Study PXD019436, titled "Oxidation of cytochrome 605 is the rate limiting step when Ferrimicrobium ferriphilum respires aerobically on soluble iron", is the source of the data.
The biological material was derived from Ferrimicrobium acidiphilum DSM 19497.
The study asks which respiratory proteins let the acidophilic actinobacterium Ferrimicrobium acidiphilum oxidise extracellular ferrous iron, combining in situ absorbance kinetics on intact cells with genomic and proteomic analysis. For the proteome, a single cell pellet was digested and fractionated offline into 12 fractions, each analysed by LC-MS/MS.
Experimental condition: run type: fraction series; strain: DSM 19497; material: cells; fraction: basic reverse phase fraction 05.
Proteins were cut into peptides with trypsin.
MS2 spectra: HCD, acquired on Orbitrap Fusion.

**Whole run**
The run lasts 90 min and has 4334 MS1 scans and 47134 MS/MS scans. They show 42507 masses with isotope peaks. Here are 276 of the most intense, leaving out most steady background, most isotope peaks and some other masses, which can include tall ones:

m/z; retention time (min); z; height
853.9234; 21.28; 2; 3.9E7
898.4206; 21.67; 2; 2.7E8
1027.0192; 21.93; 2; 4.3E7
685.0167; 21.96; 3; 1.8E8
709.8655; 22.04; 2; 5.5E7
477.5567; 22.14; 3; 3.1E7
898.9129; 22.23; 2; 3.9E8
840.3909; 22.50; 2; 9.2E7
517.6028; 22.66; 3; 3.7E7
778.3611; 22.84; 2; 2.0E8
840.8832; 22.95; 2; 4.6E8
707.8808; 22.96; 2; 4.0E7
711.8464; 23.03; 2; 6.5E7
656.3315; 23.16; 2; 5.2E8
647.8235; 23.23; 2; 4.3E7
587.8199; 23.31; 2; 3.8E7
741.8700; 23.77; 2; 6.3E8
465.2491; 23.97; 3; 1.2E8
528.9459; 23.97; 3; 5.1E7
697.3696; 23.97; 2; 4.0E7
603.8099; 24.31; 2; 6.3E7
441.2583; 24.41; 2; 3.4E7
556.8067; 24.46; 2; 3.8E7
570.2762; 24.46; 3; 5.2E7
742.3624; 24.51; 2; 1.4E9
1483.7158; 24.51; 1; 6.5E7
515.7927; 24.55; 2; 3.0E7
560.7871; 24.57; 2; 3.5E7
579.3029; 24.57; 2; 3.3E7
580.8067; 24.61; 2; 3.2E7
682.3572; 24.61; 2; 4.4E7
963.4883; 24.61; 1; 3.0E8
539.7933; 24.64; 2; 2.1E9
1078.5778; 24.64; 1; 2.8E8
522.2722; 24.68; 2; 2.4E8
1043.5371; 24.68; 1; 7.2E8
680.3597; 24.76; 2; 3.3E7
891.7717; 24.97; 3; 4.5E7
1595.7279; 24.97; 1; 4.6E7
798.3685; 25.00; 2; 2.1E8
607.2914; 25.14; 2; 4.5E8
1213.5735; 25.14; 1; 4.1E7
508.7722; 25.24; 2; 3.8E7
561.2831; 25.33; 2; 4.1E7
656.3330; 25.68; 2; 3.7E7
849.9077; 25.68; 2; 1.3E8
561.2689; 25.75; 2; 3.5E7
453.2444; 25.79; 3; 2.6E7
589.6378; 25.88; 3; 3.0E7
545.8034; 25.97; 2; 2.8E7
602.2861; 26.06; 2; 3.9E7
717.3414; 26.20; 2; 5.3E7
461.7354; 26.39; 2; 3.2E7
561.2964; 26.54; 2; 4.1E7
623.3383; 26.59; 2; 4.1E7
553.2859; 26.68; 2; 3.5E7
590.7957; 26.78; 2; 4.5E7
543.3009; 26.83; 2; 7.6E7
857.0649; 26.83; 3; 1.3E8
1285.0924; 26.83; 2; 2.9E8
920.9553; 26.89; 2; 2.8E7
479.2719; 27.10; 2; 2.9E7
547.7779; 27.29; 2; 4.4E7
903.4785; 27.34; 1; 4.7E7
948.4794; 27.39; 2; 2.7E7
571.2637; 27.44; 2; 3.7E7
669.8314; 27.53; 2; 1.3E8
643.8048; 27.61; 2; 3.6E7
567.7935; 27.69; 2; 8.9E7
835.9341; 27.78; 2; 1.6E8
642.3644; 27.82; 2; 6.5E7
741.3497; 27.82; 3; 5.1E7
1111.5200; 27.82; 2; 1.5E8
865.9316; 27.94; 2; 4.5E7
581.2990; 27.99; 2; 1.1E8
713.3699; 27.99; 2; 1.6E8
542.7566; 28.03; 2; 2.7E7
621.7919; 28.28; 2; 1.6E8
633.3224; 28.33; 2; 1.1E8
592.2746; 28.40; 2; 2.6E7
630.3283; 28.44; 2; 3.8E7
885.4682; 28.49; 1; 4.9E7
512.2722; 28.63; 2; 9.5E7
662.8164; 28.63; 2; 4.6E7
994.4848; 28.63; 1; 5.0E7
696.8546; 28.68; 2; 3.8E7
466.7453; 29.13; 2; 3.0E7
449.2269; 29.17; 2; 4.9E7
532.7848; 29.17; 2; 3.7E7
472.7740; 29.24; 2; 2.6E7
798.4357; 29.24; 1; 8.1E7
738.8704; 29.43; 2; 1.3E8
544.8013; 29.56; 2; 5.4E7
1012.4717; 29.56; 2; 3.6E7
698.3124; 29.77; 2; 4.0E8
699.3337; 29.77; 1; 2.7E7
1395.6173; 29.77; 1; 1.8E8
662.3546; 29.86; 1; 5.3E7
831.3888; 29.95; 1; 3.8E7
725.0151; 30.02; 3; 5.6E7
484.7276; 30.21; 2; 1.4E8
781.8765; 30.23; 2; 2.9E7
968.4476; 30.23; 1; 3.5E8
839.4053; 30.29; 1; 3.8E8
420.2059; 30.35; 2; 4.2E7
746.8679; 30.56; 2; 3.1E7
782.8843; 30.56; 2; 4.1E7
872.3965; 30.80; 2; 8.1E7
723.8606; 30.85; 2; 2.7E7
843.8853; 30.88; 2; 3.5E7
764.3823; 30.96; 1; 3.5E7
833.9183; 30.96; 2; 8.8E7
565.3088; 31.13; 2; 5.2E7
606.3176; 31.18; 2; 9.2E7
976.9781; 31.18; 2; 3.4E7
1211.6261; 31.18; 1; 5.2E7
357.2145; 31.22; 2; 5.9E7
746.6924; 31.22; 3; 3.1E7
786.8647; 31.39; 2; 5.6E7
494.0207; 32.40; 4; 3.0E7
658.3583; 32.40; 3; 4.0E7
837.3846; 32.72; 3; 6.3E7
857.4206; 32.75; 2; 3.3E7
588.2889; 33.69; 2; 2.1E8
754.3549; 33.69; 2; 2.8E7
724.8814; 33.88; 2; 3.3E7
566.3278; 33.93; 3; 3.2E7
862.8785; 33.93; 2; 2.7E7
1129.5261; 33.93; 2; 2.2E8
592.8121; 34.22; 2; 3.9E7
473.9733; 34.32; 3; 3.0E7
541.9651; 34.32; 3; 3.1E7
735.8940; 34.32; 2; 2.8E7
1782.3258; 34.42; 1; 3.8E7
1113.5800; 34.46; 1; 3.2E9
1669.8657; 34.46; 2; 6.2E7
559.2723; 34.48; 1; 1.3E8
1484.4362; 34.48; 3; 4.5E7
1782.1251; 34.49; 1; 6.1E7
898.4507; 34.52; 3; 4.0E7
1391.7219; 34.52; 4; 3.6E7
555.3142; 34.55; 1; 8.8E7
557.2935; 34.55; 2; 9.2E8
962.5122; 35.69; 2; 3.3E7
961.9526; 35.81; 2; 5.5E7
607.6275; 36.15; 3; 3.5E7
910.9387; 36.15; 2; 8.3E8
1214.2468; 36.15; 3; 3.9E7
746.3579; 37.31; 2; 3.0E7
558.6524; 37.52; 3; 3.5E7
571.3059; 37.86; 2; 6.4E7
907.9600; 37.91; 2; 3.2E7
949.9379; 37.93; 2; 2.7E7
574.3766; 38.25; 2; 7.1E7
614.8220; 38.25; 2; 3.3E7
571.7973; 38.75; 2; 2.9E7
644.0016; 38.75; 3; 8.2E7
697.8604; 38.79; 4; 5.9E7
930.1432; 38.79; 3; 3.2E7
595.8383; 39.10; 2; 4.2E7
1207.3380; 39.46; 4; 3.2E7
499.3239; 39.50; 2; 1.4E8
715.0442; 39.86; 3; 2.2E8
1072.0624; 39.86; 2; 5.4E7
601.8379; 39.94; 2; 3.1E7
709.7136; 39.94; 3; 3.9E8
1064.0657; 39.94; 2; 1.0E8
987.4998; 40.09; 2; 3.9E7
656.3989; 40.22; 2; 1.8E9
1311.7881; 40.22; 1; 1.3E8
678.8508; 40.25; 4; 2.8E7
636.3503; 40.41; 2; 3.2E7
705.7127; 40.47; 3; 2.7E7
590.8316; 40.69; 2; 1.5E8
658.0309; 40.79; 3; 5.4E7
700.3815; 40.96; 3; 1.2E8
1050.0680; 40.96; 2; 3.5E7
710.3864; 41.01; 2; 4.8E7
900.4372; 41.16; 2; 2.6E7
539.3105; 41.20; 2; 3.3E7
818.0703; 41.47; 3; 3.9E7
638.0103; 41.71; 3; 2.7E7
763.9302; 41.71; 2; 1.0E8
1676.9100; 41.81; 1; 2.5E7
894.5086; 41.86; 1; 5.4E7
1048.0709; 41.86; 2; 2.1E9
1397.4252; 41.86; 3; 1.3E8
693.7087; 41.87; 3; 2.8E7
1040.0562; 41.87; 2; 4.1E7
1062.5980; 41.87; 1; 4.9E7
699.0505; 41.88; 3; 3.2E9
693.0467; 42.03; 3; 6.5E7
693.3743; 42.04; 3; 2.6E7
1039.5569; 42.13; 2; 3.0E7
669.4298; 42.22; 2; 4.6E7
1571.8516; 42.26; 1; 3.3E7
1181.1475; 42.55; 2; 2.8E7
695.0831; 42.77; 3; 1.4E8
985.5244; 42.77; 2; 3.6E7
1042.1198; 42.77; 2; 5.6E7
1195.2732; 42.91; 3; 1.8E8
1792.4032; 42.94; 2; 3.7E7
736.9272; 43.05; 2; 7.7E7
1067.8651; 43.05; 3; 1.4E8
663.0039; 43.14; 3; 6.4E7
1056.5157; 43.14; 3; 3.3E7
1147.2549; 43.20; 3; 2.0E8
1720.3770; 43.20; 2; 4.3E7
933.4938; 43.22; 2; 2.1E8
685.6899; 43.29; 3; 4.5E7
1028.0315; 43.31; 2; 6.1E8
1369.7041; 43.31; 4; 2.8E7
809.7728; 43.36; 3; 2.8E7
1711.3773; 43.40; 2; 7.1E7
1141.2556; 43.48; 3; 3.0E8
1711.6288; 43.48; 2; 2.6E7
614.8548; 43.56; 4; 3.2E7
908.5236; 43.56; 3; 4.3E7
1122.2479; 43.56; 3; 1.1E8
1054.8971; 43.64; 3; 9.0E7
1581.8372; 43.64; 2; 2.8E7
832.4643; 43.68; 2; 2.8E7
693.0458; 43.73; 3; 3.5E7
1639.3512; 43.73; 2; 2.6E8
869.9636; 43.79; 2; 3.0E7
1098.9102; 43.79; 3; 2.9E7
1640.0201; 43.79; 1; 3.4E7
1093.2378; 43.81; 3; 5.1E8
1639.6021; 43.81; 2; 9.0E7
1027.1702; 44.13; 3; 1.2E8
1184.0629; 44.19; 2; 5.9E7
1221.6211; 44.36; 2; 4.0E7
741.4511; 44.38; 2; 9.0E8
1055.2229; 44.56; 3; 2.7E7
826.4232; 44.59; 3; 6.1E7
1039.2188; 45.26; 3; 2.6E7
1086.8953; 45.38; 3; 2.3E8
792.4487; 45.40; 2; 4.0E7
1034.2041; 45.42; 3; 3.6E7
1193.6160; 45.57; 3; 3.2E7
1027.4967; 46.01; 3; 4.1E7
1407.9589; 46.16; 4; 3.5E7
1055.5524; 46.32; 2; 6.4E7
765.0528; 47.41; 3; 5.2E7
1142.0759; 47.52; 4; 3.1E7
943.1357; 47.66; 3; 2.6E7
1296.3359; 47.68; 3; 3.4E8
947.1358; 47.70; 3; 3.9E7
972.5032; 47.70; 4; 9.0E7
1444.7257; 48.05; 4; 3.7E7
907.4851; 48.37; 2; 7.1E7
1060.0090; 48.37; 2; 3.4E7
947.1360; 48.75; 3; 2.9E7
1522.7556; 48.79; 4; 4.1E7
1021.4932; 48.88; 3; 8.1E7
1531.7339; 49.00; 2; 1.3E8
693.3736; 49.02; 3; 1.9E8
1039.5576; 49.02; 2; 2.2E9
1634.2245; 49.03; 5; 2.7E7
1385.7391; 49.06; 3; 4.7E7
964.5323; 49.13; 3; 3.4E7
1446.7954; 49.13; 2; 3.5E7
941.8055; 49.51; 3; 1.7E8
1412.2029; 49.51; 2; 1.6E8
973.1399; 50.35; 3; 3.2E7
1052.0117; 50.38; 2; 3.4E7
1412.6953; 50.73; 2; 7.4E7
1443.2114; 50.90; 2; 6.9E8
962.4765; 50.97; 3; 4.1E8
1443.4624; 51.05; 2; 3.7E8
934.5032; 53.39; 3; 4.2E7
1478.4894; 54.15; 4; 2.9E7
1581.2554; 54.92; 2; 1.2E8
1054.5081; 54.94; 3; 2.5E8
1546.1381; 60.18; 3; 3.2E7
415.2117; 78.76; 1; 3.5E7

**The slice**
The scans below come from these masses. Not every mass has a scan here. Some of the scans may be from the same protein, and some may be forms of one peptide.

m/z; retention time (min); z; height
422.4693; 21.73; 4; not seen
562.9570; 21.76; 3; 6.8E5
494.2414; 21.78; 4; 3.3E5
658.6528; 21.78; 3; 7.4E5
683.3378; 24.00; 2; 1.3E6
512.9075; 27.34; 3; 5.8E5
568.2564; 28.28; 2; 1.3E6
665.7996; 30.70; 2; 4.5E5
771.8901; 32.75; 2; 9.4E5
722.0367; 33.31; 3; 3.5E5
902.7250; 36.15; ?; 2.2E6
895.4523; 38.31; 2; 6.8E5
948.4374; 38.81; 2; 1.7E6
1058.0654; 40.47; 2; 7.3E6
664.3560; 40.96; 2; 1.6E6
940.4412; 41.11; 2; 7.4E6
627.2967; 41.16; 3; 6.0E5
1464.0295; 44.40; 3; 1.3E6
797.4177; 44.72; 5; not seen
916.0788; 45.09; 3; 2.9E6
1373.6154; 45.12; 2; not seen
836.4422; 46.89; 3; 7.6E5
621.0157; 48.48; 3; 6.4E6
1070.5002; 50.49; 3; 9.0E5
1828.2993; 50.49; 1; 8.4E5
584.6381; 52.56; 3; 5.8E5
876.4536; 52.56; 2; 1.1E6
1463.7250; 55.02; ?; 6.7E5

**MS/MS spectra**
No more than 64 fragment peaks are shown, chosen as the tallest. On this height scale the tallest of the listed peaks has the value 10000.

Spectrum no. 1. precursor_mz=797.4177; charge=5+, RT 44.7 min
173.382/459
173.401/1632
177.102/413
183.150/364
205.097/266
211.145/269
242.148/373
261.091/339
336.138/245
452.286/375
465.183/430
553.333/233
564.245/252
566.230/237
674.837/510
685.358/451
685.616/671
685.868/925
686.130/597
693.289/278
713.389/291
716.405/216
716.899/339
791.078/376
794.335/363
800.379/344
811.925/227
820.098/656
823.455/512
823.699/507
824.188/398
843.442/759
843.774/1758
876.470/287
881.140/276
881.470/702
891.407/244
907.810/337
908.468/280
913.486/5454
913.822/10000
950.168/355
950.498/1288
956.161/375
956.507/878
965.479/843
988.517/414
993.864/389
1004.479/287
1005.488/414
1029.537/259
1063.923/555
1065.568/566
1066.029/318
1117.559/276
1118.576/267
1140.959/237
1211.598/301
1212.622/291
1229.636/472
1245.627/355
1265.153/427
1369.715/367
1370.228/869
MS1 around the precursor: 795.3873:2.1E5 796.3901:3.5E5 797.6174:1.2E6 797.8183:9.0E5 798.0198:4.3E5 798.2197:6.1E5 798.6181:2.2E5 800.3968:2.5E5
Likeliest peptide: GFMEVETPILQPIASGAIAKPFVTHHNALDTDFFLR [0.90]
Annotation:
mz,ion
1211.598,y_10
674.837,y_11++
965.479,y_16++
1029.537,y_17++
843.442,y_23+++
881.140,y_24+++
1369.715,y_25++
913.486,y_25+++
956.161,y_26+++
993.864,y_27+++
1063.923,y_29+++
205.097,b_2
336.138,b_3
465.183,b_4
564.245,b_5
693.289,b_6
794.335,b_7
891.407,b_8
1004.479,b_9
1117.559,b_10
1245.627,b_11
177.102,a_2
242.148,GAI internal
452.286,PILQ internal
843.774,y_23+++ 13C
881.470,y_24+++ 13C
913.822,y_25+++ 13C
1370.228,y_25++ 13C

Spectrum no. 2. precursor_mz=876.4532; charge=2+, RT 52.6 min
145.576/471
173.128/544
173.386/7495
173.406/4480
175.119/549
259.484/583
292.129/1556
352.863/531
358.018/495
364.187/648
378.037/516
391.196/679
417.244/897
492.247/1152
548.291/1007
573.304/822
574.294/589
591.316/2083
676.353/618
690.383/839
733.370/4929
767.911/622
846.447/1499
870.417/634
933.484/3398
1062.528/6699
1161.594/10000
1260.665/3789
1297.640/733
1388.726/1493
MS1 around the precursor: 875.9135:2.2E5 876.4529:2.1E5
Likeliest peptide: SLYQVVESLGQMLER [0.99]
Annotation:
mz,ion
175.119,y_1
417.244,y_3
548.291,y_4
676.353,y_5
733.370,y_6
846.447,y_7
933.484,y_8
1062.528,y_9
1161.594,y_10
1260.665,y_11
1388.726,y_12
364.187,b_3
492.247,b_4
591.316,b_5
690.383,b_6
573.304,b_5-H2O
574.294,b_5-NH3
173.128,a_2
292.129,YQ internal
391.196,YQV internal

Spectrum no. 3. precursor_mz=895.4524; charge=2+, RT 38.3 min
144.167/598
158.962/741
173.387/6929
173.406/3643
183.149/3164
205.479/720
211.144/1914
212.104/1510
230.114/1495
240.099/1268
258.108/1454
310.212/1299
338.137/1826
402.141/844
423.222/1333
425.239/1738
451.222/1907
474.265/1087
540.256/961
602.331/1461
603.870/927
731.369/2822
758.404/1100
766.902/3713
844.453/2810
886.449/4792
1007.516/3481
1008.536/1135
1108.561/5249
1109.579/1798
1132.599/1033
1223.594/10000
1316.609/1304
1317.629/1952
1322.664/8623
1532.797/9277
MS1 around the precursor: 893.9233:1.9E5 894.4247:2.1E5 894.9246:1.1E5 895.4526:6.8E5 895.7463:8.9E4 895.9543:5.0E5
Likeliest peptide: QEPIVDTYLEQVEAR [0.99]
Annotation:
mz,ion
474.265,y_4
602.331,y_5
731.369,y_6
844.453,y_7
1007.516,y_8
1108.561,y_9
1223.594,y_10
1322.664,y_11
1532.797,y_13
766.902,y_13++
258.108,b_2
240.099,b_2-H2O
338.137,b_3-NH3
451.222,b_4-NH3
230.114,a_2
886.449,prec-H2O++
183.149,PI-CO internal
211.144,PI internal
310.212,PIV internal
425.239,PIVD internal

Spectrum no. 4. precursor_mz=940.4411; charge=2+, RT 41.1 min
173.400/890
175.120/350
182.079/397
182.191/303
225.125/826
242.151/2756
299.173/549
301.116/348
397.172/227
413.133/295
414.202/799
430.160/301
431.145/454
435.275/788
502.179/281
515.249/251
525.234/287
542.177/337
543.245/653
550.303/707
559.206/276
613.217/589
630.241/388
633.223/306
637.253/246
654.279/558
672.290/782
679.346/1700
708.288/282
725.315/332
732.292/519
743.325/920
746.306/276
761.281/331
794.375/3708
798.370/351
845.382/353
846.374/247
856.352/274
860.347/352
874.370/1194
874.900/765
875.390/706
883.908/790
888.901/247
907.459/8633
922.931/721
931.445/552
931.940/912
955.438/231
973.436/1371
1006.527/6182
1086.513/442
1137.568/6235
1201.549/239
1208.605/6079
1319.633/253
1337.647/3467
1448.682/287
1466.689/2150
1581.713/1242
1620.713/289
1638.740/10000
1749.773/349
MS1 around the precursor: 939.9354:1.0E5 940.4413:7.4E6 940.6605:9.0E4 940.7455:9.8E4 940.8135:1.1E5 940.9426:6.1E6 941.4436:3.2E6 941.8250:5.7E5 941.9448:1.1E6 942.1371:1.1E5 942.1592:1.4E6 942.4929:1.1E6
Likeliest peptide: LQGDEEAMVLDEDFLR [0.99]
Annotation:
mz,ion
175.120,y_1
435.275,y_3
550.303,y_4
679.346,y_5
794.375,y_6
907.459,y_7
1006.527,y_8
1137.568,y_9
1208.605,y_10
1337.647,y_11
1466.689,y_12
1581.713,y_13
1638.740,y_14
883.908,y_15++
242.151,b_2
299.173,b_3
414.202,b_4
543.245,b_5
672.290,b_6
743.325,b_7
874.370,b_8
973.436,b_9
1086.513,b_10
1201.549,b_11
1319.633,y_11-H2O
1448.682,y_12-H2O
1749.773,y_15-NH3
874.900,y_15-H2O++
875.390,y_15-NH3++
225.125,b_2-NH3
397.172,b_4-NH3
525.234,b_5-H2O
654.279,b_6-H2O
725.315,b_7-H2O
856.352,b_8-H2O
515.249,a_5
846.374,a_8
931.445,prec-H2O++
931.940,prec-NH3++
301.116,QGD internal
430.160,QGDE internal
431.145,GDEE internal

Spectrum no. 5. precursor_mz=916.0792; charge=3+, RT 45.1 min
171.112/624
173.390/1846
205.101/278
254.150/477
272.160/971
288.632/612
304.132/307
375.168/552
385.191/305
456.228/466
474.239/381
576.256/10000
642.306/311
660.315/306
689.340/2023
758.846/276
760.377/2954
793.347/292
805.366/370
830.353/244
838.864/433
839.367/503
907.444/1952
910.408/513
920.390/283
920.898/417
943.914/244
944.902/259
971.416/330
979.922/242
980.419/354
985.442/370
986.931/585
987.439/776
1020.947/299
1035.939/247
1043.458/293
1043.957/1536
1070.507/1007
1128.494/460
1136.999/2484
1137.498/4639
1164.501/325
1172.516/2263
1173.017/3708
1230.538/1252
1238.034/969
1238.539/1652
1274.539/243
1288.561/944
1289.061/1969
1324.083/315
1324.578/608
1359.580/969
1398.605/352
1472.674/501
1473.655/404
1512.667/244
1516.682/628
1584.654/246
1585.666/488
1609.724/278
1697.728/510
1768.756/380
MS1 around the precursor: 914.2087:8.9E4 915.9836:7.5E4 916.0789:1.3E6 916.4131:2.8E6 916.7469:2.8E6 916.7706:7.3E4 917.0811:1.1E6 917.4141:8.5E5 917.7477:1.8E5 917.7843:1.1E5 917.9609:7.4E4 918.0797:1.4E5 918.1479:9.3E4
Likeliest peptide: VATMAWNSFEHLEC[Carbamidomethyl]YFAIPC[Carbamidomethyl]SGR [0.99]
Annotation:
mz,ion
576.256,y_5
288.632,y_5++
689.340,y_6
760.377,y_7
907.444,y_8
1070.507,y_9
1230.538,y_10
1359.580,y_11
1472.674,y_12
1609.724,y_13
805.366,y_13++
986.931,y_16++
1043.957,y_17++
1136.999,y_18++
1172.516,y_19++
1238.034,y_20++
1288.561,y_21++
1324.083,y_22++
171.112,b_2
272.160,b_3
474.239,b_5
660.315,b_6
1137.498,b_10
1516.682,b_13
758.846,b_13++
838.864,b_14++
920.390,b_15++
1128.494,y_18-NH3++
254.150,b_3-H2O
385.191,b_4-H2O
456.228,b_5-H2O
642.306,b_6-H2O
830.353,b_14-NH3++
910.408,prec-NH3+++
304.132,ATM internal
375.168,ATMA internal
839.367,b_14++ 13C
920.898,b_15++ 13C
987.439,y_16++ 13C
1173.017,y_19++ 13C
1238.539,y_20++ 13C
1289.061,y_21++ 13C
1324.578,y_22++ 13C

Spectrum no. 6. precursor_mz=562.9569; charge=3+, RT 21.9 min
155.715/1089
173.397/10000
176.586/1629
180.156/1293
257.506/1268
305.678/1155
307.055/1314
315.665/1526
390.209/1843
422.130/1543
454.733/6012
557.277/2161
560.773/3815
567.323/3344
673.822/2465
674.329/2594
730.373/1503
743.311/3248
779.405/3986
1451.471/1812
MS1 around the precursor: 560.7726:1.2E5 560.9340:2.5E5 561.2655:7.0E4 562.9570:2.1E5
Likeliest peptide: ARIPEPDESYPTRR [0.90]
Annotation:
mz,ion
560.773,y_9++
673.822,y_11++
730.373,y_12++
567.323,b_5
779.405,b_7
390.209,b_7++
454.733,b_8++
557.277,prec-NH3+++
674.329,y_11++ 13C

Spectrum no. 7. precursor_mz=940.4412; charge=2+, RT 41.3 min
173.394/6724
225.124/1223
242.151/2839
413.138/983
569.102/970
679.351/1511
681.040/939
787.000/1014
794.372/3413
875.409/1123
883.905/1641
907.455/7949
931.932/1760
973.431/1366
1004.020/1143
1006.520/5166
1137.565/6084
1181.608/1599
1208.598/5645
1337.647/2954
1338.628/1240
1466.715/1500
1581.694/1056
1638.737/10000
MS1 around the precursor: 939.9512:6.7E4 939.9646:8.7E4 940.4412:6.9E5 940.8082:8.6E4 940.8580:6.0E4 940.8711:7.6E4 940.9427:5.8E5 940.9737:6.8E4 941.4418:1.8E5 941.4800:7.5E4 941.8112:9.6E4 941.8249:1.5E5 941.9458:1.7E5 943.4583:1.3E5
The same precursor as scan 4 and at about the same time. Recurring here: scan 4's y_6, y_7, y_8, y_9, y_10, y_11, y_14 and y_15++.
Likeliest peptide: LQGDEEAMVLDEDFLR [0.99]
Annotation:
mz,ion
679.351,y_5
794.372,y_6
907.455,y_7
1006.520,y_8
1137.565,y_9
1208.598,y_10
1337.647,y_11
1638.737,y_14
883.905,y_15++
242.151,b_2
973.431,b_9
225.124,b_2-NH3
931.932,prec-NH3++

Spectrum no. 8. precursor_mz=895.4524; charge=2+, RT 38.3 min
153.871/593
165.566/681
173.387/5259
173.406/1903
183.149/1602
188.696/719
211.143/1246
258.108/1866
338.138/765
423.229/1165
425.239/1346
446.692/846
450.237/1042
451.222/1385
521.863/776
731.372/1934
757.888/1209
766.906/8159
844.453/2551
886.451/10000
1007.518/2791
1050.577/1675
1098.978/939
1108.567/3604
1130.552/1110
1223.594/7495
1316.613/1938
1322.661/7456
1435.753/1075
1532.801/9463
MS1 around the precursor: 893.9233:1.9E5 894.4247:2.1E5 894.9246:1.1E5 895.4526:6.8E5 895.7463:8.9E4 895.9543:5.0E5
The same precursor as scan 3 and at about the same time. Recurring here: scan 3's y_6, y_7, y_8, y_9, y_10, y_11, y_13 and y_13++.
Likeliest peptide: QEPIVDTYLEQVEAR [0.99]
Annotation:
mz,ion
731.372,y_6
844.453,y_7
1007.518,y_8
1108.567,y_9
1223.594,y_10
1322.661,y_11
1435.753,y_12
1532.801,y_13
766.906,y_13++
258.108,b_2
338.138,b_3-NH3
450.237,b_4-H2O
451.222,b_4-NH3
886.451,prec-H2O++
183.149,PI-CO internal
211.143,PI internal
425.239,PIVD internal

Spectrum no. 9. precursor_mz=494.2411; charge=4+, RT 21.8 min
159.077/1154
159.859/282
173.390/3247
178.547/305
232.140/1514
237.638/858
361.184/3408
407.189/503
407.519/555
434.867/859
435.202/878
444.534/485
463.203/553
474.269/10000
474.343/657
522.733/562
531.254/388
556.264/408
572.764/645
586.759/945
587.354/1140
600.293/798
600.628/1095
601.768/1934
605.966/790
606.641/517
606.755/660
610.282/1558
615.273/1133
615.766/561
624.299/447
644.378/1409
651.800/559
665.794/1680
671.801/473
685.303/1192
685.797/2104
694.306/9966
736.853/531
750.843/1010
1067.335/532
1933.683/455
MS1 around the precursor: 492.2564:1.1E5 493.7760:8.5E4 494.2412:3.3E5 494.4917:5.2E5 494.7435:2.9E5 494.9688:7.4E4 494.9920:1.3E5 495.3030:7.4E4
Likeliest peptide: SAGESFRHESNQGIIEGR [0.90]
Annotation:
mz,ion
232.140,y_2
361.184,y_3
474.269,y_4
237.638,y_4++
587.354,y_5
644.378,y_6
605.966,y_16+++
159.077,b_2
601.768,b_11++
665.794,b_12++
694.306,b_13++
463.203,b_13+++
750.843,b_14++
685.303,b_13-H2O++
685.797,b_13-NH3++

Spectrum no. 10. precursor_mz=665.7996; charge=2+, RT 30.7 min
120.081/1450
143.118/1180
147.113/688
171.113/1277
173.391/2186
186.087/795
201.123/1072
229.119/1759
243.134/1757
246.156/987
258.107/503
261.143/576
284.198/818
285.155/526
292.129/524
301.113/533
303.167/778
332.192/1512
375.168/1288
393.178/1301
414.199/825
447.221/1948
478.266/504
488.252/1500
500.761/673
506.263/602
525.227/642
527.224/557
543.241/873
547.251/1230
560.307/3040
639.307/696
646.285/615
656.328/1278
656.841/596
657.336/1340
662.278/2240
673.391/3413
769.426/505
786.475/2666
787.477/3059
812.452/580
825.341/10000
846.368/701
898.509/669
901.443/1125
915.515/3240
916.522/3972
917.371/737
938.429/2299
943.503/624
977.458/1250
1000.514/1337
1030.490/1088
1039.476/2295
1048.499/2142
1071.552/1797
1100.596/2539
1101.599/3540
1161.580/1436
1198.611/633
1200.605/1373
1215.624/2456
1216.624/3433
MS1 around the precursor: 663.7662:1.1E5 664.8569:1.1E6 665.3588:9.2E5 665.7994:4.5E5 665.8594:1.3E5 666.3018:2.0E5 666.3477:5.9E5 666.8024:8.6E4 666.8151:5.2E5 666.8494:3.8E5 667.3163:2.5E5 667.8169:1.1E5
Likeliest peptide: SGFTIYDADDAR [0.99]
Annotation:
mz,ion
246.156,y_2
547.251,y_5
662.278,y_6
825.341,y_7
938.429,y_8
1039.476,y_9
292.129,b_3
393.178,b_4
506.263,b_5
375.168,b_4-H2O
488.252,b_5-H2O
478.266,a_5
120.081,immonium F
Likely co-fragmented peptide: IDGQELILDGQK/2 at m/z 664.86, with y_1 147.113, b_2 229.119, y_3 332.192, b_4 414.199, y_4 447.221, b_5 543.241, y_5 560.307, b_6 656.328, y_6 673.391, y_7 786.475, y_8 915.515, y_10 1100.596, y_11 1215.624

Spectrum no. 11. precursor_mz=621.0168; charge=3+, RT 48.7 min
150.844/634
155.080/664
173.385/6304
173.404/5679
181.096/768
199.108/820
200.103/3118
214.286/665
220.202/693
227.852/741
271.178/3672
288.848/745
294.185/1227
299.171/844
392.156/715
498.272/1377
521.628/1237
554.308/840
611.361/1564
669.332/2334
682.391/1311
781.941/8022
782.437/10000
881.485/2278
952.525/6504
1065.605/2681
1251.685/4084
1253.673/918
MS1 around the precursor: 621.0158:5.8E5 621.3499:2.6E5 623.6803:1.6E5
Likeliest peptide: AAGVPTIWIAVLDELHR [0.99]
Annotation:
mz,ion
554.308,y_4
669.332,y_5
881.485,y_7
952.525,y_8
1065.605,y_9
1251.685,y_10
781.941,y_13++
200.103,b_3
299.171,b_4
271.178,a_4
181.096,PT-H2O internal
199.108,PT internal
498.272,PTIW internal
682.391,PTIWIA internal
782.437,y_13++ 13C

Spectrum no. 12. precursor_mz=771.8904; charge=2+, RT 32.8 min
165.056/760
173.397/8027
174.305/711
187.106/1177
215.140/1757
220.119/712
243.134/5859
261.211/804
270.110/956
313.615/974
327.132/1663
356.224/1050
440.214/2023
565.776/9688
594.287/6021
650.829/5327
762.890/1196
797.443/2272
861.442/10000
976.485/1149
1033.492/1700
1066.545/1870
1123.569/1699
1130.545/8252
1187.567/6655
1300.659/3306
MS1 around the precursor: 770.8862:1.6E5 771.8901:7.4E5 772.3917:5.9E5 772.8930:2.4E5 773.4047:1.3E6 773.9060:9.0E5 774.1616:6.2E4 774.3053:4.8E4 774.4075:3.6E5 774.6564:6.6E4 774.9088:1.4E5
Likeliest peptide: LELGPGDPEVELM[Oxidation]K [0.90]
Annotation:
mz,ion
861.442,y_7
1033.492,y_9
1130.545,y_10
565.776,y_10++
1187.567,y_11
594.287,y_11++
1300.659,y_12
650.829,y_12++
243.134,b_2
356.224,b_3
797.443,y_7-CH4SO
1066.545,y_10-CH4SO
1123.569,y_11-CH4SO
215.140,a_2
762.890,prec-H2O++
270.110,PGD internal
327.132,GPGD internal

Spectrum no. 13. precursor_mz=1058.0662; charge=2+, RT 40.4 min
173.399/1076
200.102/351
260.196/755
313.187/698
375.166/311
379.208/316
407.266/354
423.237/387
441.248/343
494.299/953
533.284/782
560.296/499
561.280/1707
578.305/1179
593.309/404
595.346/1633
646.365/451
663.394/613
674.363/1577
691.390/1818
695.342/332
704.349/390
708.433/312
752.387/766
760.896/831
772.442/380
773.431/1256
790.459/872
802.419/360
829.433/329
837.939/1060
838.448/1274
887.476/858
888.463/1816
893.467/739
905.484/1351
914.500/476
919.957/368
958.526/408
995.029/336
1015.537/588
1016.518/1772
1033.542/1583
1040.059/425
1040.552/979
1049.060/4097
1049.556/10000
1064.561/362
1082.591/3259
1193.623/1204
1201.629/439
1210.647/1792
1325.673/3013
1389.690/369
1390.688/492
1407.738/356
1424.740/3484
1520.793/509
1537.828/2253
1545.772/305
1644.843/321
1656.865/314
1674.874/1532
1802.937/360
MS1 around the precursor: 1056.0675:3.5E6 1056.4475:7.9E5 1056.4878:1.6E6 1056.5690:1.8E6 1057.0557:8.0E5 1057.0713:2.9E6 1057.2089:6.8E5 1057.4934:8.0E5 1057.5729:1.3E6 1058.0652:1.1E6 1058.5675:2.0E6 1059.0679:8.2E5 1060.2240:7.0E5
Likeliest peptide: unidentified

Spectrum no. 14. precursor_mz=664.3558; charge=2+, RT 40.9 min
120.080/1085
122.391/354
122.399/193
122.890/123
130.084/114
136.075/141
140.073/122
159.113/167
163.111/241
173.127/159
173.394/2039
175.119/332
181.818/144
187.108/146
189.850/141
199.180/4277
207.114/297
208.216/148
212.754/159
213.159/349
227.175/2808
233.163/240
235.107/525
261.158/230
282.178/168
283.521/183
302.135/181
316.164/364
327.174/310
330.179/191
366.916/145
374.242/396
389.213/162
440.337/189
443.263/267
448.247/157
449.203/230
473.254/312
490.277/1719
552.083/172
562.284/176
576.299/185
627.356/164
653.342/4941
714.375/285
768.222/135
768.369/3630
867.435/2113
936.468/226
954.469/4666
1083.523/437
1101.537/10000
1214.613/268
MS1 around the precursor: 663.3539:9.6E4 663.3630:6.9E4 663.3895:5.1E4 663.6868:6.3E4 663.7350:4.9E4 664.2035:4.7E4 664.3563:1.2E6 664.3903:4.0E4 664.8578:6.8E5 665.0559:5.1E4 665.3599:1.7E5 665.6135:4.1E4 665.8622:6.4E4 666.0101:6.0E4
Likeliest peptide: IIFSVDYPFAR [0.99]
Annotation:
mz,ion
175.119,y_1
490.277,y_4
653.342,y_5
327.174,y_5++
768.369,y_6
867.435,y_7
954.469,y_8
1101.537,y_9
1214.613,y_10
227.175,b_2
374.242,b_3
473.254,y_4-NH3
1083.523,y_9-H2O
443.263,b_4-H2O
199.180,a_2
159.113,SV-CO internal
187.108,SV internal
207.114,FS-CO internal
233.163,IF-CO internal
235.107,FS internal
261.158,IF internal
302.135,SVD internal
316.164,PFA internal
449.203,FSVD internal
120.080,immonium F
136.075,immonium Y

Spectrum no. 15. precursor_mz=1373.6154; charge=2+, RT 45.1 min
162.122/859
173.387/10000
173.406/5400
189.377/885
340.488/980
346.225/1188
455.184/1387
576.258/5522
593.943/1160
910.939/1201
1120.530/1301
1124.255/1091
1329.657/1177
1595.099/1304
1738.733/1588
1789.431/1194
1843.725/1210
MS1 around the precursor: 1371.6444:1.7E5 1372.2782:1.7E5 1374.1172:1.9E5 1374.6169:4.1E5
Likeliest peptide: VATMAWNSFEHLEC[Carbamidomethyl]YFAIPC[Carbamidomethyl]SGR [0.60]
Annotation:
mz,ion
576.258,y_5
1738.733,y_14

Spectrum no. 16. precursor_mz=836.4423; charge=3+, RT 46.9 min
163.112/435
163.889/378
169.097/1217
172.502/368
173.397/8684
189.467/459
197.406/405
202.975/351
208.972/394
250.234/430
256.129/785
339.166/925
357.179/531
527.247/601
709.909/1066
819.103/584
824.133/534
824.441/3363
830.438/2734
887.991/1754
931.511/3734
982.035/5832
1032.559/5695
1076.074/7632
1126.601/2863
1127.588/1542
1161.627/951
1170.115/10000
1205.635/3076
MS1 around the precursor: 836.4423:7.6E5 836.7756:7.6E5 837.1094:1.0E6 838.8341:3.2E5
Likeliest peptide: PASTSTTSGALDEVLFTLGQSLRR [0.90]
Annotation:
mz,ion
709.909,y_12++
887.991,y_16++
931.511,y_17++
982.035,y_18++
1032.559,y_19++
1076.074,y_20++
1126.601,y_21++
1170.115,y_22++
1205.635,y_23++
169.097,b_2
256.129,b_3
357.179,b_4
339.166,b_4-H2O
527.247,b_6-H2O
830.438,prec-H2O+++

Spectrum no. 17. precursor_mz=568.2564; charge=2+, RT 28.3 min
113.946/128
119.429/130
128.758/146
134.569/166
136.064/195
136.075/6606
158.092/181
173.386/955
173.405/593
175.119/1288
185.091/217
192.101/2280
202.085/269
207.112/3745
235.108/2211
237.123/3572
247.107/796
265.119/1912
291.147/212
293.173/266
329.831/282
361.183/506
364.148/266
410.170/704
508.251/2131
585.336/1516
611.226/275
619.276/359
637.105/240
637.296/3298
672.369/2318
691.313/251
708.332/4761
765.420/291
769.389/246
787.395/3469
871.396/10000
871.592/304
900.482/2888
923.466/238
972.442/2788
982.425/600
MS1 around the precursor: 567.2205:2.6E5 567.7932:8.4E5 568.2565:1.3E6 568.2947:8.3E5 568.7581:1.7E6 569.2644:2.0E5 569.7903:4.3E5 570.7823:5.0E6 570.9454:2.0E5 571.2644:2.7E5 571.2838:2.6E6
Likeliest peptide: YTYAEFAN[Deamidated]R [0.98]
Annotation:
mz,ion
175.119,y_1
361.183,y_3
508.251,y_4
637.296,y_5
708.332,y_6
871.396,y_7
972.442,y_8
265.119,b_2
158.092,y_1-NH3
247.107,b_2-H2O
410.170,b_3-H2O
237.123,a_2
207.112,YA-CO internal
235.108,YA internal
364.148,YAE internal
136.075,immonium Y

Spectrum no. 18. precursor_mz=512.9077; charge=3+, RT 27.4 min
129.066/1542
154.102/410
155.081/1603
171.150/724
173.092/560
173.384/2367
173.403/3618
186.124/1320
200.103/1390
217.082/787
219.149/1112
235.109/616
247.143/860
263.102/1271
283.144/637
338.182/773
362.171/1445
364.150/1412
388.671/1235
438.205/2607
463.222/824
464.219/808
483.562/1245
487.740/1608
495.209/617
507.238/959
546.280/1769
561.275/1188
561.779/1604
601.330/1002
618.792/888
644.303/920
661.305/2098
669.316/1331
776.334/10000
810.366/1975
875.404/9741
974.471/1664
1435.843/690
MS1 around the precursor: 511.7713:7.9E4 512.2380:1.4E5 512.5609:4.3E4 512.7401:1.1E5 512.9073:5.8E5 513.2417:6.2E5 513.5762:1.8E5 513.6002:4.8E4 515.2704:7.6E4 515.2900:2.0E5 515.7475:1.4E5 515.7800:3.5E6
Likeliest peptide: AGATDFVVN[Deamidated]DAHYR [0.99]
Annotation:
mz,ion
338.182,y_2
546.280,y_4
661.305,y_5
776.334,y_6
388.671,y_6++
875.404,y_7
438.205,y_7++
974.471,y_8
487.740,y_8++
561.275,y_9++
618.792,y_10++
669.316,y_11++
129.066,b_2
200.103,b_3
283.144,b_4-H2O
644.303,b_7-H2O
507.238,prec-NH3+++
155.081,AT-H2O internal
173.092,AT internal
217.082,TD internal
219.149,FV-CO internal
235.109,DF-CO internal
247.143,FV internal
263.102,DF internal
362.171,DFV internal
364.150,TDF internal
463.222,TDFV internal
561.779,y_9++ 13C

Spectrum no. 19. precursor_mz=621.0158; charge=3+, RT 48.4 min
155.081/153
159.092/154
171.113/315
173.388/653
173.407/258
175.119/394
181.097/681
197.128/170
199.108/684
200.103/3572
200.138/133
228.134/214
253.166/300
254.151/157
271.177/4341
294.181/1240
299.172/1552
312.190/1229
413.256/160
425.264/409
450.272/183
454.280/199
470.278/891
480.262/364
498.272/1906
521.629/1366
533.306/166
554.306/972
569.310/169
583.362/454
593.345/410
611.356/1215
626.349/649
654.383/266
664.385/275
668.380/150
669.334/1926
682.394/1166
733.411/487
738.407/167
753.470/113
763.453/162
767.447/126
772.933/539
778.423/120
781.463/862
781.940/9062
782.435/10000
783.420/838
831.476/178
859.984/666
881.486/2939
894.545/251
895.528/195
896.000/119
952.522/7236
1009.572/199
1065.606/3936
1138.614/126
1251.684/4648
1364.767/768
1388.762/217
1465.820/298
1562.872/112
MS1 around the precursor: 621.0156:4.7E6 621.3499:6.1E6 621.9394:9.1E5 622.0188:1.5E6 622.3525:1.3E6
Same precursor as scan 11 and at about the same time. Shared peaks include that scan's b_4, y_4, y_5, y_7, y_8, y_9, y_10 and y_13++.
Likeliest peptide: AAGVPTIWIAVLDELHR [0.99]
Annotation:
mz,ion
175.119,y_1
425.264,y_3
554.306,y_4
669.334,y_5
881.486,y_7
952.522,y_8
1065.606,y_9
533.306,y_9++
1251.684,y_10
626.349,y_10++
1364.767,y_11
1465.820,y_12
733.411,y_12++
1562.872,y_13
781.940,y_13++
831.476,y_14++
859.984,y_15++
200.103,b_3
299.172,b_4
772.933,y_13-H2O++
778.423,b_8-H2O
271.177,a_4
171.113,AV internal
181.097,PT-H2O internal
197.128,VP internal
199.108,PT internal
228.134,AGV internal
254.151,GVP internal
294.181,PTI-H2O internal
312.190,PTI internal
413.256,IWI internal
470.278,WIAV internal
498.272,PTIW internal
611.356,PTIWI internal
682.394,PTIWIA internal
159.092,immonium W
782.435,y_13++ 13C

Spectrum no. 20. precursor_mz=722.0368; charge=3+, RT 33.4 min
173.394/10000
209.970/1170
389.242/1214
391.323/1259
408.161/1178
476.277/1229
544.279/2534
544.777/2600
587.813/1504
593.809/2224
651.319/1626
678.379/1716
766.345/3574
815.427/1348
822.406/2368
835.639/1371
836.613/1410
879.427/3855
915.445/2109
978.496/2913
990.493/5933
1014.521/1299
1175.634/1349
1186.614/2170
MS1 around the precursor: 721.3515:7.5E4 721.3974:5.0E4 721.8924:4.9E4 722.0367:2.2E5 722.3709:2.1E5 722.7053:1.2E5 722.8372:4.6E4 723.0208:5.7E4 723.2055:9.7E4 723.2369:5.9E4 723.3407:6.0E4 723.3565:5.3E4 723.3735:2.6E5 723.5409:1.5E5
Likeliest peptide: ELIHEEAPAPVVLDEVM[Oxidation]TR [0.90]
Annotation:
mz,ion
651.319,y_5
766.345,y_6
879.427,y_7
978.496,y_8
587.813,y_10++
822.406,b_7
990.493,b_9
544.279,b_10++
1186.614,b_11
593.809,b_11++
815.427,y_7-CH4SO
544.777,b_10++ 13C

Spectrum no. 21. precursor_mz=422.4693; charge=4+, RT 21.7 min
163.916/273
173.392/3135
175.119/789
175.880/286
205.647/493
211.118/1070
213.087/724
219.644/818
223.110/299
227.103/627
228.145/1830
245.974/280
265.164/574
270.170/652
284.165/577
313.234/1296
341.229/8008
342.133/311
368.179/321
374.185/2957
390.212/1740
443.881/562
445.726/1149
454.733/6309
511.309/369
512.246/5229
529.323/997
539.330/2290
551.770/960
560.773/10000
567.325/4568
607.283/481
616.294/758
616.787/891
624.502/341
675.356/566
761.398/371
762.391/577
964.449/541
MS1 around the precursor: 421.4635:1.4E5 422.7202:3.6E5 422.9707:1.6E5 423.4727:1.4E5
The same neutral mass as scan 6, at another charge and at about the same time. The peaks in common include scan 6's b_5, b_8++ and y_9++.
Likeliest peptide: ARIPEPDESYPTRR [0.99]
Annotation:
mz,ion
175.119,y_1
529.323,y_4
265.164,y_4++
512.246,y_8++
560.773,y_9++
374.185,y_9+++
228.145,b_2
341.229,b_3
219.644,b_4++
567.325,b_5
284.165,b_5++
454.733,b_8++
511.309,y_4-H2O
675.356,y_5-NH3
551.770,y_9-H2O++
616.294,y_10-H2O++
616.787,y_10-NH3++
211.118,b_2-NH3
761.398,b_7-H2O
445.726,b_8-H2O++
313.234,a_3
539.330,a_5
213.087,PD internal
227.103,PE internal

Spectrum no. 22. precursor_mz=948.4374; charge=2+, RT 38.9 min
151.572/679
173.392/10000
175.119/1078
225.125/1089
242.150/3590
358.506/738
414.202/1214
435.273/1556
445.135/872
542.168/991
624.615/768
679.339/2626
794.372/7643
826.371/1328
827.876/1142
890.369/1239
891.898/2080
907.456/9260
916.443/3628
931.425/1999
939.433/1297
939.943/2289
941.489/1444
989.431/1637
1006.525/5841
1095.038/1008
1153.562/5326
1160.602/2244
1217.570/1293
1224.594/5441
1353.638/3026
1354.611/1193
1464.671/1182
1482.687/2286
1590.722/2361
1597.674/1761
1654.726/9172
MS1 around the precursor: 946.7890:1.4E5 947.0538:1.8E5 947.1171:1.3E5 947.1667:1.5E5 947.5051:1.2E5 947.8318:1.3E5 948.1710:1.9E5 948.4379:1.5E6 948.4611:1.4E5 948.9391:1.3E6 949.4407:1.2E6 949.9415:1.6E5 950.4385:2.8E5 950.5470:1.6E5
Against scan 7, this peptide measures about 15.99 Da heavier. Recurring here: scan 7's b_2, y_5, y_6, y_7 and y_8. Shifted by that mass: scan 7's b_9 to 989.431, y_9 to 1153.562, y_10 to 1224.594, y_11 to 1353.638, y_14 to 1654.726.
Likeliest peptide: LQGDEEAM[Oxidation]VLDEDFLR [0.99]
Annotation:
mz,ion
175.119,y_1
435.273,y_3
679.339,y_5
794.372,y_6
907.456,y_7
1006.525,y_8
1153.562,y_9
1224.594,y_10
1353.638,y_11
1482.687,y_12
1654.726,y_14
827.876,y_14++
891.898,y_15++
242.150,b_2
414.202,b_4
890.369,b_8
989.431,b_9
1160.602,y_10-CH4SO
1464.671,y_12-H2O
225.125,b_2-NH3
916.443,prec-CH4SO++
939.433,prec-H2O++
939.943,prec-H2O++ 13C

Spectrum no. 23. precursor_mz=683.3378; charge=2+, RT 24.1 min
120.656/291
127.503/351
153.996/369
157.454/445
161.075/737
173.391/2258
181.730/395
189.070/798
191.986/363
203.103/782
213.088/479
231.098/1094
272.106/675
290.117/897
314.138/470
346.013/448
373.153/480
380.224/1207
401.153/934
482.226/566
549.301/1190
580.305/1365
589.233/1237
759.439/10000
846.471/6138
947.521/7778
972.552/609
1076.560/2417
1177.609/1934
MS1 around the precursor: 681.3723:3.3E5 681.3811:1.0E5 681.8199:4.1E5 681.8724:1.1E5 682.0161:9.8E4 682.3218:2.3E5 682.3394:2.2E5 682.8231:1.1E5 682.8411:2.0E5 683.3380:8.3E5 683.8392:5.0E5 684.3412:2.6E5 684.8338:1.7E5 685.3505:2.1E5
Likeliest peptide: GMTETSPIATTTR [0.99]
Annotation:
mz,ion
549.301,y_5
759.439,y_7
380.224,y_7++
846.471,y_8
947.521,y_9
1076.560,y_10
1177.609,y_11
189.070,b_2
290.117,b_3
580.305,y_11-H2O++
272.106,b_3-H2O
401.153,b_4-H2O
589.233,b_6-H2O
161.075,a_2
203.103,TT internal
213.088,TE-H2O internal
231.098,TE internal

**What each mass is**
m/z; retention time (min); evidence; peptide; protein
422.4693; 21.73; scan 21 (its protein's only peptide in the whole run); ARIPEPDESYPTRR; ptrB (rests on one peptide)
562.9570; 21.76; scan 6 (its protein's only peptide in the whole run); ARIPEPDESYPTRR; ptrB (rests on one peptide)
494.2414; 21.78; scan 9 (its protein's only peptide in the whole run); SAGESFRHESNQGIIEGR; mmgC2 (rests on one peptide)
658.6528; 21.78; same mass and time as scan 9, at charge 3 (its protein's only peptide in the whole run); SAGESFRHESNQGIIEGR; mmgC2 (rests on one peptide)
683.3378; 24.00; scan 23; GMTETSPIATTTR; Long-chain-fatty-acid--CoA ligase (A0A0D8FY06)
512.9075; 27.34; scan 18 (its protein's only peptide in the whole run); AGATDFVVN[Deamidated]DAHYR; dppA (rests on one peptide)
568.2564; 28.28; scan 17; YTYAEFAN[Deamidated]R; Long-chain-fatty-acid--CoA ligase (A0A0D8FY06)
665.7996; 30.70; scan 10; SGFTIYDADDAR; pcrA
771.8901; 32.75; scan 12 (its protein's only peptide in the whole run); LELGPGDPEVELM[Oxidation]K; murB (rests on one peptide)
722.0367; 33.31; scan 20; ELIHEEAPAPVVLDEVM[Oxidation]TR; pcrA
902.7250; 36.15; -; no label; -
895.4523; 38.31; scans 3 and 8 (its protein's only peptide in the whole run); QEPIVDTYLEQVEAR; lplA (rests on one peptide)
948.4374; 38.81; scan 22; LQGDEEAM[Oxidation]VLDEDFLR; lysS
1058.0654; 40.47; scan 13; no label; -
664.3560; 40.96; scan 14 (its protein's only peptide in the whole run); IIFSVDYPFAR; Amidohydrolase (A0A0D8FQM1) (rests on one peptide)
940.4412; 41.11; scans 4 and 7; LQGDEEAMVLDEDFLR; lysS
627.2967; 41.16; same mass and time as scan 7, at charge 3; LQGDEEAMVLDEDFLR; lysS
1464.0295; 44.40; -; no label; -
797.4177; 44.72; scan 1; GFMEVETPILQPIASGAIAKPFVTHHNALDTDFFLR; lysS
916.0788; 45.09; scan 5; VATMAWNSFEHLEC[Carbamidomethyl]YFAIPC[Carbamidomethyl]SGR; Long-chain-fatty-acid--CoA ligase (A0A0D8FY06)
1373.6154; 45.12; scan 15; VATMAWNSFEHLEC[Carbamidomethyl]YFAIPC[Carbamidomethyl]SGR (uncertain); Long-chain-fatty-acid--CoA ligase (A0A0D8FY06), if the peptide is right
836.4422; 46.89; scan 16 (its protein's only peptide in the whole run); PASTSTTSGALDEVLFTLGQSLRR; MarR family protein (A0A0D8FT45) (rests on one peptide)
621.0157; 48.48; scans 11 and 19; AAGVPTIWIAVLDELHR; Long-chain-fatty-acid--CoA ligase (A0A0D8FY06)
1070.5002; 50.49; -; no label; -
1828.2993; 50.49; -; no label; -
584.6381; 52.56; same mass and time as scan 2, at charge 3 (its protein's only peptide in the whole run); SLYQVVESLGQMLER; tuaD (rests on one peptide)
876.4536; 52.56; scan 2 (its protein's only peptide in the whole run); SLYQVVESLGQMLER; tuaD (rests on one peptide)
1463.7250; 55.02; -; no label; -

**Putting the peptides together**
- Scans 1, 4, 7 and 22: 2 peptides of Lysine--tRNA ligase (lysS, A0A0D8FV51). These scans cover residues 175-210 and 422-437 of its 480 residues.
- Scans 5, 11, 17, 19 and 23: 4 peptides of Long-chain-fatty-acid--CoA ligase (FEAC_00250, A0A0D8FY06). These scans cover residues 36-44, 63-85, 262-278 and 317-329 of its 527 residues. Scan 15 may belong here too.
- Scans 10 and 20: 2 peptides of ATP-dependent DNA helicase UvrD1 (pcrA, A0A0D8FX22). These scans cover residues 111-122 and 474-492 of its 713 residues.